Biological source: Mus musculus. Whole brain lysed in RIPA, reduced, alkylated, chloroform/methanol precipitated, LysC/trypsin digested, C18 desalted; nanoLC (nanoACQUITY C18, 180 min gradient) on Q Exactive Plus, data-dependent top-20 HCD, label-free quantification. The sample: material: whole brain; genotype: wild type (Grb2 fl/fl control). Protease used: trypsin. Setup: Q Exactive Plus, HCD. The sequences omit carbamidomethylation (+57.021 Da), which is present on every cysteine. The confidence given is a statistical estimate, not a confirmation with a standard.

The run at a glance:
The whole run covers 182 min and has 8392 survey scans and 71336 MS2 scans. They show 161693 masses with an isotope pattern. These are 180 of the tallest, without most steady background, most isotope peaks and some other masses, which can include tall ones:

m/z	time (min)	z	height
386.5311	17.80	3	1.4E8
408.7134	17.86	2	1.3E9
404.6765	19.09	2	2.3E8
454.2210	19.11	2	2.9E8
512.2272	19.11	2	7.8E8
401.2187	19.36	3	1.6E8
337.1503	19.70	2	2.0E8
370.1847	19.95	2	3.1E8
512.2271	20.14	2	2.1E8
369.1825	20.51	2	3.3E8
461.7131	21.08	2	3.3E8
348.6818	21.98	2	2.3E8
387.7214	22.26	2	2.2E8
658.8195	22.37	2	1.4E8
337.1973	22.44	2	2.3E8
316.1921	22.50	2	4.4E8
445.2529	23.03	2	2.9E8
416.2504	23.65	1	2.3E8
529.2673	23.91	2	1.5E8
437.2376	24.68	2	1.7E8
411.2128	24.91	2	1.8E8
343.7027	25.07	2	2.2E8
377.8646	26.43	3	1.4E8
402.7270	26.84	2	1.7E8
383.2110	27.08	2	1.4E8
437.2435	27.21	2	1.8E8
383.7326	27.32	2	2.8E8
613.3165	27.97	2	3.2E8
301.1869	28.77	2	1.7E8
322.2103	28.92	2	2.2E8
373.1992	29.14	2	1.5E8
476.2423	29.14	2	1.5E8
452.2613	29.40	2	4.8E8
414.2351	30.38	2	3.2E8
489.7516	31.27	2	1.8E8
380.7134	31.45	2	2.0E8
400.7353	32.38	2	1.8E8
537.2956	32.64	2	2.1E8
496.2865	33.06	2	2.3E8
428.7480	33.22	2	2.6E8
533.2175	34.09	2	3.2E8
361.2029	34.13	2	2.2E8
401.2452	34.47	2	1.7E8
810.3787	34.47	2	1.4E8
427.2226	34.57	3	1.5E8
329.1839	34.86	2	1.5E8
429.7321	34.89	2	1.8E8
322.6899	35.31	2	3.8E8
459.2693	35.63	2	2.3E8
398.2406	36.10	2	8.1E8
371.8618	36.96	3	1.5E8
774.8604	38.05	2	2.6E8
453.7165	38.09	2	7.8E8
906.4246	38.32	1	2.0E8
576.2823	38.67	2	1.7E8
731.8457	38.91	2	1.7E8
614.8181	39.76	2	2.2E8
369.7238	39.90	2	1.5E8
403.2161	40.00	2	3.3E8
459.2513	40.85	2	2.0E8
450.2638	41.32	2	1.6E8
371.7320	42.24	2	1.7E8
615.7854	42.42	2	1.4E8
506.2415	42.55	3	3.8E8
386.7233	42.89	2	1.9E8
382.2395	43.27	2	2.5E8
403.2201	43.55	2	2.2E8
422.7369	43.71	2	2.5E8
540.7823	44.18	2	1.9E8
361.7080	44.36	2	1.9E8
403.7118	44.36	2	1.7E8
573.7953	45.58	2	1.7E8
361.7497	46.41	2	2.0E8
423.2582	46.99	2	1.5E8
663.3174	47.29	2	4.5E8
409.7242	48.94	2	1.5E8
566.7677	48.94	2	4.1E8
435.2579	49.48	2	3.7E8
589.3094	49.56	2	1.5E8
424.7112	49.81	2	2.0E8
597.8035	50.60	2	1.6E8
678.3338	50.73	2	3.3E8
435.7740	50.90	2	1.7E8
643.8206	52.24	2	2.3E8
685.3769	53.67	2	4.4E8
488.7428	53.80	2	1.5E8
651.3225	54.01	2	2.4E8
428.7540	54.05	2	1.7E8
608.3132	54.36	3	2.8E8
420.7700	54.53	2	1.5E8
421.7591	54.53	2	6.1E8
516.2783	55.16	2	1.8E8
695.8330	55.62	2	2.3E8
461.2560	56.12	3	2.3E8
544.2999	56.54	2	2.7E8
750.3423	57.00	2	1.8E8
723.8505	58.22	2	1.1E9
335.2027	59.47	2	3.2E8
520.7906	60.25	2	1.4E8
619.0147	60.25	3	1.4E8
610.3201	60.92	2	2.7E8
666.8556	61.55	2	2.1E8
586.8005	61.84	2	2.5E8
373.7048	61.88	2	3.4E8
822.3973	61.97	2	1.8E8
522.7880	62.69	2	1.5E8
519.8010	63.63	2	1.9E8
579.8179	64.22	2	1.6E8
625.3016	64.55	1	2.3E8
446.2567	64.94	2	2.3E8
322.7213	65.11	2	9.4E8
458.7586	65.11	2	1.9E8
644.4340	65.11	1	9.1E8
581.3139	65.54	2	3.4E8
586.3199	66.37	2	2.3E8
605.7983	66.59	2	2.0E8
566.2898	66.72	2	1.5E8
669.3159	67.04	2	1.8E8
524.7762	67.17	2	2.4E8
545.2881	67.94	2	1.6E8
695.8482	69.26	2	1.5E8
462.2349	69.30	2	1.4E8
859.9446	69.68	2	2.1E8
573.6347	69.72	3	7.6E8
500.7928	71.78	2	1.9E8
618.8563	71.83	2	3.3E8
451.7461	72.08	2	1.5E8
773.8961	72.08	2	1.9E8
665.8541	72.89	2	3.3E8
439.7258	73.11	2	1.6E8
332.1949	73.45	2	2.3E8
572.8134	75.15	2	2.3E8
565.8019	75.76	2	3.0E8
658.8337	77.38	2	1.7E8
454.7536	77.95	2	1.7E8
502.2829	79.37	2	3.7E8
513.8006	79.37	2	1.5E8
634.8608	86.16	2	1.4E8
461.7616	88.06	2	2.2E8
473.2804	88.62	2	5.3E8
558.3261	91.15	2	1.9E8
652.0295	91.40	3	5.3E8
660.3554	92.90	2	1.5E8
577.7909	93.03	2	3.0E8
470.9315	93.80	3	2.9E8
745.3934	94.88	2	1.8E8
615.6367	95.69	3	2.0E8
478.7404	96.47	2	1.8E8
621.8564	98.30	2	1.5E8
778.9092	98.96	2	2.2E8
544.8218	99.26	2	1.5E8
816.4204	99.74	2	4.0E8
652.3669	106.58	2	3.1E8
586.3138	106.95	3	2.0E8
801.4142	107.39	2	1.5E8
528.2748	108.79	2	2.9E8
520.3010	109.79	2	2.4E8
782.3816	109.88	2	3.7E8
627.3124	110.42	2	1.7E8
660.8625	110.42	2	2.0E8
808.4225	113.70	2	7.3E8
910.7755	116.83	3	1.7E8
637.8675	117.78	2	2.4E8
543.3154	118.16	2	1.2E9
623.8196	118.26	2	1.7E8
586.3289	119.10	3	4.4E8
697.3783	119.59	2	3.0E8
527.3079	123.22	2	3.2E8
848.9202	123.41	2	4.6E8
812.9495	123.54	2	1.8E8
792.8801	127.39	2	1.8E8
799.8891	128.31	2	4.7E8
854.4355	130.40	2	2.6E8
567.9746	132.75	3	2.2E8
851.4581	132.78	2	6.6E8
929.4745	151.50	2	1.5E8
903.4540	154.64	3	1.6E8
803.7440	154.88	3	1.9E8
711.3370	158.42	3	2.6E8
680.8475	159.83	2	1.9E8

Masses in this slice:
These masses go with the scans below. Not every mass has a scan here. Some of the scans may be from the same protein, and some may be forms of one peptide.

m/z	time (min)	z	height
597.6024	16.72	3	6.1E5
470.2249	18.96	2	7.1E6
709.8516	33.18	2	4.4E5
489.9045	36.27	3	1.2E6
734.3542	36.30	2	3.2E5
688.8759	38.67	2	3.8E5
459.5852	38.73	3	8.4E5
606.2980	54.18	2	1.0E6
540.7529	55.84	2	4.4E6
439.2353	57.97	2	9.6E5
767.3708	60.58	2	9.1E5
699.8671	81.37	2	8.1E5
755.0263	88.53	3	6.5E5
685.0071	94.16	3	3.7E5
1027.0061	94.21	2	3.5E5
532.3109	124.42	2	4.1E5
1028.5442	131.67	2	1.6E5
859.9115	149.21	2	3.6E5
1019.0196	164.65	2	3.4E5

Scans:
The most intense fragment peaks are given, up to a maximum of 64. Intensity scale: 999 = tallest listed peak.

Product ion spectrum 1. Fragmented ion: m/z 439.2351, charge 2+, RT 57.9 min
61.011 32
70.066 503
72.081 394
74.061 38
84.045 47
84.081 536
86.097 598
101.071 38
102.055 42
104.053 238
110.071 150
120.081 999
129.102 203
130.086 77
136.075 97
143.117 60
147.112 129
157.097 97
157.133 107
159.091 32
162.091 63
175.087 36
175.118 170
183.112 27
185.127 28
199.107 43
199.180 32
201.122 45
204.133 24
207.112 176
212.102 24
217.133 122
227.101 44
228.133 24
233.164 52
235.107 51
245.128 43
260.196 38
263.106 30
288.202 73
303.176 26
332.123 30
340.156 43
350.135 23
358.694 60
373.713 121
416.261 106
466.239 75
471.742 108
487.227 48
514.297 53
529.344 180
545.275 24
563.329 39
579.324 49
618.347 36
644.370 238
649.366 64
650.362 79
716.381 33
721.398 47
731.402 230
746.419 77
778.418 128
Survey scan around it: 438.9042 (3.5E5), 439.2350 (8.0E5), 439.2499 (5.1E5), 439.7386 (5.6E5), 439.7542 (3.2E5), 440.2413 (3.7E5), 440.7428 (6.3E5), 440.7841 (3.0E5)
Candidate: MPNQFLK (good, 95%)
Identified fragments: imm F = 120.081; imm L/I = 86.097; imm K-NH3 = 84.081; imm P = 70.066; imm M = 104.053; y1-H2O = 129.102; y1 = 147.112; y6 2+ = 373.713; y6 = 746.419; y1-NH3 = 130.086; y5 = 649.366; int. PNQF = 487.227; imm Q-NH3 = 84.045; y2 = 260.196; imm Q = 101.071
Apparently also in the isolation window: VGASFLQR, charge 2, m/z 439.25; its peaks: b2 = 157.097; y1 = 175.118; b3 = 228.133; y2 = 303.176; y3 = 416.261; y4 = 563.329; y5 = 650.362; y6 = 721.398; y7 = 778.418

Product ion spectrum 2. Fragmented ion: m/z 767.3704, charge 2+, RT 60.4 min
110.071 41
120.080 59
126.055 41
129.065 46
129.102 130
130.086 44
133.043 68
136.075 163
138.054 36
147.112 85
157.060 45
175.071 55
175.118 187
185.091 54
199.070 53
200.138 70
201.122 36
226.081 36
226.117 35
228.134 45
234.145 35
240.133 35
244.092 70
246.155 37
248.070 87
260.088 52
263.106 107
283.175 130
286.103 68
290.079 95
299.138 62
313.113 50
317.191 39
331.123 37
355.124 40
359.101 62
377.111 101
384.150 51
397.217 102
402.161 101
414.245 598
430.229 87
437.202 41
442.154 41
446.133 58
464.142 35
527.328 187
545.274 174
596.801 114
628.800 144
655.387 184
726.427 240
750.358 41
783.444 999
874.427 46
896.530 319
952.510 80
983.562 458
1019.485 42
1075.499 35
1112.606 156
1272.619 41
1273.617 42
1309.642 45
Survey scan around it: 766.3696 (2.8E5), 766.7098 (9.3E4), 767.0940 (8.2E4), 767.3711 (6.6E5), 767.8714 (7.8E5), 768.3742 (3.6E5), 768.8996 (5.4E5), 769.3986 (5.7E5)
Candidate: SSSCESLGAQLPAAR (firm, 99%)
Identified fragments: y8 = 783.444; y4 = 414.245; y10 = 983.562; y9 = 896.530; y7 = 726.427; y1 = 175.118; y5 = 527.328; y6 = 655.387; y11 = 1112.606; y4-NH3 = 397.217; int. SCE = 377.111; int. CE = 290.079; int. SC = 248.070; b3-H2O = 244.092; imm C(cam) = 133.043; int. SCE-H2O = 359.101; b2 = 175.071; int. GA = 129.065; b2-H2O = 157.060; y3 = 317.191; y2 = 246.155; int. SL = 201.122; int. PAA = 240.133; int. SSCE = 464.142

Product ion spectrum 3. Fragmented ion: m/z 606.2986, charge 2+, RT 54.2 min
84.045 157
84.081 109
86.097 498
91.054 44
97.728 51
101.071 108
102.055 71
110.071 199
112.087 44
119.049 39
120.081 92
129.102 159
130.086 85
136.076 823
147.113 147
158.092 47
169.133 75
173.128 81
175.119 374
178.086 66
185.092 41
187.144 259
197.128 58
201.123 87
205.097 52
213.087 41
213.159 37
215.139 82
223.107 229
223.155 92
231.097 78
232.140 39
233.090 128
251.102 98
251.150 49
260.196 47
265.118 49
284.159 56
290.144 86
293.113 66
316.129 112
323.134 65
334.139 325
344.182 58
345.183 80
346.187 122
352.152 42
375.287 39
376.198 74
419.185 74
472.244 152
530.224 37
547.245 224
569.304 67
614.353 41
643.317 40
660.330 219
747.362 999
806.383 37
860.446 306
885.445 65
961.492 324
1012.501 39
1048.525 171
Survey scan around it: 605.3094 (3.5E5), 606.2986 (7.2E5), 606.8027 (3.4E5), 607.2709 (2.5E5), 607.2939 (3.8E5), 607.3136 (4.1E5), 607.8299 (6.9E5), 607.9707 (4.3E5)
Candidate: YSTISLQEDR (firm, 99%)
Identified fragments: y6 = 747.362; imm Y = 136.076; imm L/I = 86.097; y1 = 175.119; b3-H2O = 334.139; y8 = 961.492; y7 = 860.446; int. TI-CO = 187.144; a2 = 223.107; y4 = 547.245; y5 = 660.330; y9 = 1048.525; imm E-H2O = 84.045; y8-H2O 2+ = 472.244; b2-H2O = 233.090; imm Q = 101.071; b2 = 251.102; int. IS = 201.123; y2 = 290.144; int. TI = 215.139; int. IS-CO = 173.128; y3 = 419.185; imm E = 102.055; int. TI-H2O = 197.128; y1-NH3 = 158.092; imm R-NH3 = 112.087; b3 = 352.152; y4-NH3 = 530.224

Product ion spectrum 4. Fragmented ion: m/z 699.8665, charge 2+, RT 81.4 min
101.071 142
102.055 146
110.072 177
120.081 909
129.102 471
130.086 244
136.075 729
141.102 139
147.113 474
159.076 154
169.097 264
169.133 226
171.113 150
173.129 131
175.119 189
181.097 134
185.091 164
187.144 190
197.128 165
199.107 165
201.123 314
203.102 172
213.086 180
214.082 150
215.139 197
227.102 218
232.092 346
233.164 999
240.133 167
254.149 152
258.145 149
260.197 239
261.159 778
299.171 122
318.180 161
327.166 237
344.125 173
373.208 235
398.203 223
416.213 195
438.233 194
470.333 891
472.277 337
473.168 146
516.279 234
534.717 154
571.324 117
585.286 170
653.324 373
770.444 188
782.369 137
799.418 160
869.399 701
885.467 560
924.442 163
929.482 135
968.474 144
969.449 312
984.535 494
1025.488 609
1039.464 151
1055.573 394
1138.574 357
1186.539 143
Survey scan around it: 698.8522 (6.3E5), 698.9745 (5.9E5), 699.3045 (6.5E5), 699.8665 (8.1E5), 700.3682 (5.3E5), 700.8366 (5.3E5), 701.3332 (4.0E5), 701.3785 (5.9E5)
Candidate: IFLGVSEGSAQYK (firm, 99%)
Identified fragments: a2 = 233.164; imm F = 120.081; b2 = 261.159; imm Y = 136.075; y8 = 869.399; y10 = 1025.488; y1 = 147.113; y1-H2O = 129.102; y6 = 653.324; y11 = 1138.574; y1-NH3 = 130.086; y6 2+ = 327.166; y3 = 438.233; int. FLG = 318.180; imm E = 102.055; y9 = 968.474; imm Q = 101.071; y7 = 782.369

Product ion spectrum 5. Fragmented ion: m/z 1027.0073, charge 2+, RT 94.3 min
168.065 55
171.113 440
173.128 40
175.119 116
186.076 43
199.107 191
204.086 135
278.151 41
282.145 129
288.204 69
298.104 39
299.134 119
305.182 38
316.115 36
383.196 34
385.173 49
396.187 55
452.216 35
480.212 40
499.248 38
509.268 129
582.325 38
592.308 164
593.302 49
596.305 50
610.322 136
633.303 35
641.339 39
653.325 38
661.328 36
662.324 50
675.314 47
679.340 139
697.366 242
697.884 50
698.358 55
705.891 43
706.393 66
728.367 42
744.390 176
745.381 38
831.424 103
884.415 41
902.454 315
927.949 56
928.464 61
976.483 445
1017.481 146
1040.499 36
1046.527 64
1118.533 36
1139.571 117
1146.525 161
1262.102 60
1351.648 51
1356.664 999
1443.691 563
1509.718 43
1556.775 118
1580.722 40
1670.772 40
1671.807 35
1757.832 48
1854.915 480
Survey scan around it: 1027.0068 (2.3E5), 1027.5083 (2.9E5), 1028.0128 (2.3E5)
Candidate: TPPSNLSPIEDASPTEELR (firm, 99%)
Identified fragments: y12 = 1356.664; y13 = 1443.691; y17 = 1854.915; y18 2+ = 976.483; a2 = 171.113; y8 = 902.454; b2 = 199.107; y6 = 744.390; b6-H2O = 592.308; y10 = 1146.525; y9 = 1017.481; b7-H2O = 679.340; b6 = 610.322; int. PPSNL = 509.268; int. PPS = 282.145; int. PSN = 299.134; y14 = 1556.775; y1 = 175.119; y7 = 831.424; y2 = 288.204; y17 2+ = 927.949; int. PPSN = 396.187; int. PPSNLS = 596.305; b6-NH3 = 593.302; y16 = 1757.832; b3-H2O = 278.151; b5-NH3 = 480.212; int. EDA-H2O = 298.104; a6 = 582.325; int. PSNLS = 499.248; int. EDA = 316.115; b4 = 383.196

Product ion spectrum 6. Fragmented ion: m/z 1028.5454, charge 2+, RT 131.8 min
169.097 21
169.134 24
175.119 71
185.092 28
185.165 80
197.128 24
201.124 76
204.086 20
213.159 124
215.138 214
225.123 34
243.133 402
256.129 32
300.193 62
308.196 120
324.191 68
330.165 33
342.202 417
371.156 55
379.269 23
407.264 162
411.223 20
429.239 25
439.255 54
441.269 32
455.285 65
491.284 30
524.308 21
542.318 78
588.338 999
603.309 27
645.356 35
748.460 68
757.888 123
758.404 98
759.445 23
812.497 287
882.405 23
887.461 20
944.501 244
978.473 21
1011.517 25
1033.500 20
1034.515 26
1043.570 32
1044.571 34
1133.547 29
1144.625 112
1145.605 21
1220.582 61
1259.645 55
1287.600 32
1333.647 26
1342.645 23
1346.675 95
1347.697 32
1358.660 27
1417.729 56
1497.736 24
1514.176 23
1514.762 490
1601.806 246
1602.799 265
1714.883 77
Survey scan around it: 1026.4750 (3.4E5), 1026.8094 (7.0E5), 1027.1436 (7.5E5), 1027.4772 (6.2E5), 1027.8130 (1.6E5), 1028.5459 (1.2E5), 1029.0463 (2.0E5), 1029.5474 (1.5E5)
Candidate: EIVISPASDTVGELEQQLK (firm, 99%)
Identified fragments: y14 = 1514.762; b3 = 342.202; b2 = 243.133; y15 iso1 = 1602.799; y15 = 1601.806; y8 = 944.501; a2 = 215.138; int. IV = 213.159; y14 2+ = 757.888; y10 = 1144.625; y12 = 1346.675; int. IV-CO = 185.165; b5 = 542.318; y16 = 1714.883; int. IS = 201.124; b3-H2O = 324.191; b4 = 455.285; int. VIS = 300.193; y11 = 1259.645; int. PASD = 371.156; y5 = 645.356; b2-H2O = 225.123; y9 iso1 = 1044.571; y9 = 1043.570; int. SPA = 256.129; int. SP = 185.092; y14-NH3 = 1497.736; int. PA = 169.097; b5-H2O = 524.308

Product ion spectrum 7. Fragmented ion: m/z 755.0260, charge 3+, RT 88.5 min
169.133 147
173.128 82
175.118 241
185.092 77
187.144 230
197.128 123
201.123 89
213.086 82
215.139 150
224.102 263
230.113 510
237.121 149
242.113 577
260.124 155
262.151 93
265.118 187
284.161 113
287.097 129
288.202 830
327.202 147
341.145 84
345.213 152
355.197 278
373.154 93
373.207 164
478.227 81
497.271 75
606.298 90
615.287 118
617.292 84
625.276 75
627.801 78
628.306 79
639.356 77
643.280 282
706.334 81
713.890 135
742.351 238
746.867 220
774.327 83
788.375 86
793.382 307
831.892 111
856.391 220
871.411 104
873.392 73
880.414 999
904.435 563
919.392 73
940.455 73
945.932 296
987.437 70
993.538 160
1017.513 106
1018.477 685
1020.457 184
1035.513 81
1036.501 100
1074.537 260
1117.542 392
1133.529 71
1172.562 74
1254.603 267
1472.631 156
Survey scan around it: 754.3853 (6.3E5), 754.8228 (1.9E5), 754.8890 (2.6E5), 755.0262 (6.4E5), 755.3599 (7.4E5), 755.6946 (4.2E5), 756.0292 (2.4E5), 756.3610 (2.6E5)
Candidate: ASTIMPSSSFHVNPTSSEDLR (firm, 99%)
Identified fragments: y16 2+ = 880.414; y2 = 288.202; y9 = 1018.477; b3-H2O = 242.113; y8 = 904.435; y10 = 1117.542; y17 2+ = 945.932; int. PSSSFH = 643.280; b4-H2O = 355.197; y11 = 1254.603; y1 = 175.118; int. TI-CO = 187.144; b4 = 373.207; b3 = 260.124; a4 = 345.213; int. TI = 215.139; int. TI-H2O = 197.128; y15 2+ = 831.892; y16-H2O 2+ = 871.411; y14 2+ = 788.375; y6 = 706.334; y11 2+ iso1 = 628.306; y11 2+ = 627.801; int. PS = 185.092

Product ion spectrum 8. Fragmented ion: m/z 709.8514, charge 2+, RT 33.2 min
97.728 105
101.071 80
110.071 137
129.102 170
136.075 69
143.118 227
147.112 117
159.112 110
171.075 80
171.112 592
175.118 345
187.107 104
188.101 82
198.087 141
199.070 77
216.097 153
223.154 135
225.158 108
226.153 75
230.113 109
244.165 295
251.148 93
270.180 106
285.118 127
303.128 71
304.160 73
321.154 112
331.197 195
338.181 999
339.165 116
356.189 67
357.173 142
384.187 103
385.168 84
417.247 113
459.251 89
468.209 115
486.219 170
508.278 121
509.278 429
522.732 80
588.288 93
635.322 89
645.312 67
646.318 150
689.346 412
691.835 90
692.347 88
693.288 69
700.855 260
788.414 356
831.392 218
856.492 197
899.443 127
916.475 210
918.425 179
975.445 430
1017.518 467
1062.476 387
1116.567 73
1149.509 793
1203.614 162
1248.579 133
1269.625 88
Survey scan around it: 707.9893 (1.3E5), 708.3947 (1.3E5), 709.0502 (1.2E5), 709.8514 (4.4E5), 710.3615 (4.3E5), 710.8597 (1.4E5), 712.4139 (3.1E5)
Candidate: VAVSSGSGQNDLER (good, 90%)
Identified fragments: y11 = 1149.509; b2 = 171.112; y9 = 975.445; y10 = 1062.476; y1 = 175.118; a2 = 143.118; y7 = 831.392; y8 = 918.425; y5 = 646.318; y12 = 1248.579; y3 = 417.247; b3 = 270.180; y10-H2O 2+ = 522.732; imm Q = 101.071; y2 = 304.160; b8 = 645.312

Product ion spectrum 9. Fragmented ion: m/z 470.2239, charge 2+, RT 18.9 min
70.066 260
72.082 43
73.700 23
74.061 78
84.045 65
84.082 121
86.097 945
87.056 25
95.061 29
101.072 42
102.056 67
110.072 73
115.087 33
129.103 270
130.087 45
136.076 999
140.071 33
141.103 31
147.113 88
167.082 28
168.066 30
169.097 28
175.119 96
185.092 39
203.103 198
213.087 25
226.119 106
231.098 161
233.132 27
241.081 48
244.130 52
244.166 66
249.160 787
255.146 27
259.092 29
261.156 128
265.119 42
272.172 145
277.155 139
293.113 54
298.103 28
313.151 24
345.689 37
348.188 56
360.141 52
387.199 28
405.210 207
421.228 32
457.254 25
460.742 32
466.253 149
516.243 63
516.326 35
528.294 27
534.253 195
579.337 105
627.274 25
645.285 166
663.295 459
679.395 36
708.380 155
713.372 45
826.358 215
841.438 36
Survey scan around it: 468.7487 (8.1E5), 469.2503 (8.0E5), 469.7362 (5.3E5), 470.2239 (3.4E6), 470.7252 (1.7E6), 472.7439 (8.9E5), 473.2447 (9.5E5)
Candidate: LYEEGSNK (firm, 99%)
Identified fragments: imm Y = 136.076; imm L/I = 86.097; a2 = 249.160; y6 = 663.295; y1-H2O = 129.103; y7 = 826.358; y4 = 405.210; y5 = 534.253; y6-H2O = 645.285; int. EE-CO = 231.098; b2 = 277.155; y2 = 261.156; imm K-NH3 = 84.082; y1 = 147.113; imm E = 102.056; imm E-H2O = 84.045; y5-H2O = 516.243; y3 = 348.188; int. YE = 293.113; y2-NH3 = 244.130; int. EE-H2O = 241.081; y1-NH3 = 130.087; int. YE-CO = 265.119; int. EE = 259.092; y4-H2O = 387.199; imm N = 87.056

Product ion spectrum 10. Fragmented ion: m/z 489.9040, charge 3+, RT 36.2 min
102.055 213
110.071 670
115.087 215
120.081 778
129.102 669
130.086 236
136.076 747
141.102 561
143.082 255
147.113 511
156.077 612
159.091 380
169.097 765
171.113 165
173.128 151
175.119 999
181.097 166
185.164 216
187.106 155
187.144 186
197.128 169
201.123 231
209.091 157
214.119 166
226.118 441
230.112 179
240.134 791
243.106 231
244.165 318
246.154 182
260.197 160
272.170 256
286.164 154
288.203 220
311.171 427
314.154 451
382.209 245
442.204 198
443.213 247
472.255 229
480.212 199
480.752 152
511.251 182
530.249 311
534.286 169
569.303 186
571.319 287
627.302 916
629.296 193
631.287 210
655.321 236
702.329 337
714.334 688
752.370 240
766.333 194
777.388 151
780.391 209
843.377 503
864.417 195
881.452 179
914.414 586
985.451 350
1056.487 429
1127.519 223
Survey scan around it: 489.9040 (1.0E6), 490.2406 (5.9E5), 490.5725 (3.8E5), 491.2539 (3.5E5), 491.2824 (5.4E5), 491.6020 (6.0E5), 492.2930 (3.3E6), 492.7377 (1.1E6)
Candidate: GSVPAAAAESPSMHR (firm, 99%)
Identified fragments: y1 = 175.119; y5 = 627.302; int. PAA = 240.134; y6 = 714.334; imm H = 110.071; y8 = 914.414; y7 = 843.377; y5 2+ = 314.154; b3-H2O = 226.118; y10 = 1056.487; int. PAAA = 311.171; y9 = 985.451; y4 = 530.249; y3 = 443.213; int. PAAAA = 382.209; y11 = 1127.519; imm E = 102.055; int. PAAAAE = 511.251; int. AAA = 214.119

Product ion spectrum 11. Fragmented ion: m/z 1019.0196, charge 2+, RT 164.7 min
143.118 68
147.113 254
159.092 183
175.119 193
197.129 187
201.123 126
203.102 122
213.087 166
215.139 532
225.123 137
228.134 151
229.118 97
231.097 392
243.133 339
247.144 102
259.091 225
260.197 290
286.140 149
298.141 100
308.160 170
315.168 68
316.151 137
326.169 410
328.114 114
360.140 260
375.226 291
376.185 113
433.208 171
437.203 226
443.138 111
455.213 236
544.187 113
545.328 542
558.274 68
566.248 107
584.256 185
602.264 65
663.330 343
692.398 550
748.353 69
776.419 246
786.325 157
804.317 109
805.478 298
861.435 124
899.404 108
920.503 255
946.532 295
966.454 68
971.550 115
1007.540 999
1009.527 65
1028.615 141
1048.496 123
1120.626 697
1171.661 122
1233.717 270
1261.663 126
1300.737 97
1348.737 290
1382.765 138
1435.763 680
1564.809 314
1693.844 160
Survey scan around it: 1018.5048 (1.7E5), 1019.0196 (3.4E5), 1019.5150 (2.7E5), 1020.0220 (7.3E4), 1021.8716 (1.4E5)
Candidate: ELTEESDLLSDIFGLDLK (firm, 99%)
Identified fragments: y9 = 1007.540; y10 = 1120.626; y13 = 1435.763; y6 = 692.398; y5 = 545.328; a2 = 215.139; b3-H2O = 326.169; int. TE = 231.097; b2 = 243.133; y14 = 1564.809; y7 = 805.478; y3 = 375.226; y2 = 260.197; y12 = 1348.737; y11 = 1233.717; int. TEE = 360.140; y8 = 920.503; y1 = 147.113; b4-H2O = 455.213; int. EE = 259.091; b5-H2O = 584.256; int. DIFG = 433.208; int. TE-H2O = 213.087; y15 = 1693.844; b7-H2O = 786.325; int. GLD = 286.140; int. SDL = 316.151; b2-H2O = 225.123; int. LS = 201.123; int. TE-CO = 203.102; int. DIF = 376.185; b7 = 804.317; b8-H2O = 899.404; int. SDL-H2O = 298.141; int. DL = 229.118; b5 = 602.264

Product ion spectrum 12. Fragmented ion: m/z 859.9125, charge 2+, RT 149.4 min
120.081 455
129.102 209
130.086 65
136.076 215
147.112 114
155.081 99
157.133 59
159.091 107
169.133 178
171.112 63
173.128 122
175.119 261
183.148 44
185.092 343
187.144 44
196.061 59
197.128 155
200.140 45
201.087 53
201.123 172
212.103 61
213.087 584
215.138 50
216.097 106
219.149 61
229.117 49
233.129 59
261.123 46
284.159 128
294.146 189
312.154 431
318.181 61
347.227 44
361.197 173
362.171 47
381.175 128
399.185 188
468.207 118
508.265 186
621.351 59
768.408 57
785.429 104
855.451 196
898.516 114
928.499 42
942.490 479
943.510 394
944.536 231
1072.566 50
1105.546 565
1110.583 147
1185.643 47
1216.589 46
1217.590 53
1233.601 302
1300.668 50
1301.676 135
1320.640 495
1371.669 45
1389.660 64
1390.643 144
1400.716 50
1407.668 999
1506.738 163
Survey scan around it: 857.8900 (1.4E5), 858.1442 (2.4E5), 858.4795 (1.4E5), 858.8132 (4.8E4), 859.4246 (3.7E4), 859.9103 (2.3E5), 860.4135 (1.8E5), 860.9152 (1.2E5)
Candidate: DPVSSQYSSFLFWR (firm, 99%)
Identified fragments: y11 = 1407.668; b2 = 213.087; y8 = 1105.546; y10 = 1320.640; y7 = 942.490; imm F = 120.081; b3 = 312.154; a2 = 185.092; y9 = 1233.601; y1 = 175.119; imm Y = 136.076; y6 = 855.451; b3-H2O = 294.146; b4 = 399.185; y3 = 508.265; int. PV-CO = 169.133; y2 = 361.197; y12 = 1506.738; int. PV = 197.128; y11-NH3 = 1390.643; a3 = 284.159; b4-H2O = 381.175; b5-H2O = 468.207; imm W = 159.091; int. SQ = 216.097; y11-H2O = 1389.660; y4 = 621.351; y5 = 768.408; y9-NH3 iso1 = 1217.590; y9-NH3 = 1216.589

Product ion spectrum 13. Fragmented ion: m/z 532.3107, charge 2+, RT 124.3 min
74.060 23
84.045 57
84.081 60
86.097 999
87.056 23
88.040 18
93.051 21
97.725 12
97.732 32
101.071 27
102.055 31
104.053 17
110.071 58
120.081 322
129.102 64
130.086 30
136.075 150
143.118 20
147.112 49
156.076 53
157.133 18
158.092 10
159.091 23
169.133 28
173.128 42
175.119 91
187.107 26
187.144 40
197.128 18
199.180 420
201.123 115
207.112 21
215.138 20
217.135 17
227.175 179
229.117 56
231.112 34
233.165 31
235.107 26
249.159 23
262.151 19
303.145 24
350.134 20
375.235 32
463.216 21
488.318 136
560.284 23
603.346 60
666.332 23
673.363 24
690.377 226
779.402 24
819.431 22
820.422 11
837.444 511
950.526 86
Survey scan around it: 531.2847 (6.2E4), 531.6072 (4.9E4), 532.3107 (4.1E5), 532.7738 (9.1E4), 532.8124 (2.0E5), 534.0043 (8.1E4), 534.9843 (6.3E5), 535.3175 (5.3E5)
Candidate: ILFSDILSR (firm, 99%)
Identified fragments: imm L/I = 86.097; y7 = 837.444; a2 = 199.180; imm F = 120.081; y6 = 690.377; b2 = 227.175; y4 = 488.318; int. LS = 201.123; y1 = 175.119; y8 = 950.526; y5 = 603.346; int. DI = 229.117; int. LS-CO = 173.128; y3 = 375.235; int. FS = 235.107; y7-H2O = 819.431; int. LFSD = 463.216; int. FS-CO = 207.112; int. FSD = 350.134; y2 = 262.151; imm D = 88.040; y7-NH3 = 820.422; y1-NH3 = 158.092

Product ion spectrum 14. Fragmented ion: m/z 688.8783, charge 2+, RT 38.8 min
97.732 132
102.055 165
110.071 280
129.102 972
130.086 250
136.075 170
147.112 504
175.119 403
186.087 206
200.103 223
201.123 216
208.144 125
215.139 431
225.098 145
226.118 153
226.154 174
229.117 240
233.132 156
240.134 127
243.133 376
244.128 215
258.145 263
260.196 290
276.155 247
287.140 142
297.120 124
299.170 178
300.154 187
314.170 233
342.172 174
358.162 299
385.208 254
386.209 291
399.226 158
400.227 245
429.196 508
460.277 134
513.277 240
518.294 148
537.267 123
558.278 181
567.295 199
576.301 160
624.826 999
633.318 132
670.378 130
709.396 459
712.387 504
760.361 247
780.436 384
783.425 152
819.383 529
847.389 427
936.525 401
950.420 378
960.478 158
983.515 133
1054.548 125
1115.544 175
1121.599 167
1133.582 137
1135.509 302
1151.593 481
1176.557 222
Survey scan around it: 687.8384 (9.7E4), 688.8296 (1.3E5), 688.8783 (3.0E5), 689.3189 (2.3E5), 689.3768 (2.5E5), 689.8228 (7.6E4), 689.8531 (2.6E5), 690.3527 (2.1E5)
Candidate: KPPAAEAPPLEEK (good, 90%)
Identified fragments: y12 2+ = 624.826; y1-H2O = 129.102; y6 = 712.387; y1 = 147.112; y11 = 1151.593; y2-H2O = 258.145; y1-NH3 = 130.086; y2 = 276.155; y11-H2O 2+ = 567.295; b2 = 226.154; imm E = 102.055; y11 2+ = 576.301; y7 = 783.425; y11-H2O = 1133.582; y9 = 983.515; int. PAA = 240.134; b2-H2O = 208.144; y10 = 1054.548; int. PPAAEA = 537.267

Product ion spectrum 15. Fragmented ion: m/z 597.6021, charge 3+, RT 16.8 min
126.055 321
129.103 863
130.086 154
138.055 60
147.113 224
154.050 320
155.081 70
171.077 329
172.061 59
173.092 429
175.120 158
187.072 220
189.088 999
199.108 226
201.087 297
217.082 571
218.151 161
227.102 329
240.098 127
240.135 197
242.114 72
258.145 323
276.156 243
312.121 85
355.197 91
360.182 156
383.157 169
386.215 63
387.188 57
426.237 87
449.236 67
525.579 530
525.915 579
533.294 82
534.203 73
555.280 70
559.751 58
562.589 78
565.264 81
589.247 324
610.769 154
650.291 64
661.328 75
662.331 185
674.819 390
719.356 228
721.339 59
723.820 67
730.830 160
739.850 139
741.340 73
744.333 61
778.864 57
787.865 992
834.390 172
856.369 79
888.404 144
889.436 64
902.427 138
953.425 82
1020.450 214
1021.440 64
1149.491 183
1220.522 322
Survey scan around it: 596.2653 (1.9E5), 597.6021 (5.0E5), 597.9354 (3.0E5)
Candidate: SEPEKAEGEDGEKEEK (firm, 99%)
Identified fragments: a2 = 189.088; y14 2+ = 787.865; y1-H2O = 129.103; y14 3+ iso1 = 525.915; b2 = 217.082; y14 3+ = 525.579; int. AE-CO = 173.092; y12 2+ = 674.819; int. EP = 227.102; y2-H2O = 258.145; y11 = 1220.522; int. AE = 201.087; y2 = 276.156; y6 = 719.356; int. EP-CO = 199.108; y1 = 147.113; int. EG = 187.072; y9 = 1020.450; y5 = 662.331; y10 = 1149.491; y7 = 834.390; y13-NH3 2+ = 730.830; y6 2+ = 360.182; y11 2+ = 610.769; y1-NH3 = 130.086; int. PEK = 355.197; int. PEKA = 426.237; y4 = 533.294; int. PEKAE = 555.280; y14-H2O 2+ = 778.864; y3-H2O = 387.188

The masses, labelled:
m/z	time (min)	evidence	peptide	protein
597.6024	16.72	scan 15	SEPEKAEGEDGEKEEK	Ryr2
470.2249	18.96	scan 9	LYEEGSNK	Psma3
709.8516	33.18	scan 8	VAVSSGSGQNDLER	Gmpr
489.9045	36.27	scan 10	GSVPAAAAESPSMHR	Pclo
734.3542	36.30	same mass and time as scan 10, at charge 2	GSVPAAAAESPSMHR	Pclo
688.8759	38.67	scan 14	KPPAAEAPPLEEK	Pclo
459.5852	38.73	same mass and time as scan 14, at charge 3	KPPAAEAPPLEEK	Pclo
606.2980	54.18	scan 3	YSTISLQEDR	Hycc2
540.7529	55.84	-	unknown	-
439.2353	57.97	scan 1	MPNQFLK	Ryr2
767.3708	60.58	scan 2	SSSCESLGAQLPAAR	Mtmr2
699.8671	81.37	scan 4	IFLGVSEGSAQYK	Ryr2
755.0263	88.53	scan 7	ASTIMPSSSFHVNPTSSEDLR	Rab11fip2
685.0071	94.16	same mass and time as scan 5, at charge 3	TPPSNLSPIEDASPTEELR	Pclo (or a close relative)
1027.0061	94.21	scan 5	TPPSNLSPIEDASPTEELR	Pclo (or a close relative)
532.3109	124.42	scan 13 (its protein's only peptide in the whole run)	ILFSDILSR	Ube3b (rests on one peptide)
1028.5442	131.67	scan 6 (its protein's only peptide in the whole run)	EIVISPASDTVGELEQQLK	Hook1 (rests on one peptide)
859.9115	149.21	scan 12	DPVSSQYSSFLFWR	Mllt11
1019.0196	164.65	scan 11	ELTEESDLLSDIFGLDLK	Ryr2

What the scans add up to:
- Scans 1, 4, 11 and 15: 4 peptides of Ryanodine receptor 2 (Ryr2, E9Q401). These scans cover residues 659-671, 1600-1606, 4367-4384 and 4435-4450 of its 4966 residues.
- Scans 5, 10 and 14: 3 peptides of Protein piccolo (Pclo, Q9QYX7). These scans cover residues 66-80, 1163-1175 and 1760-1778 of its 5068 residues. 1 of the peptides could also come from a close relative.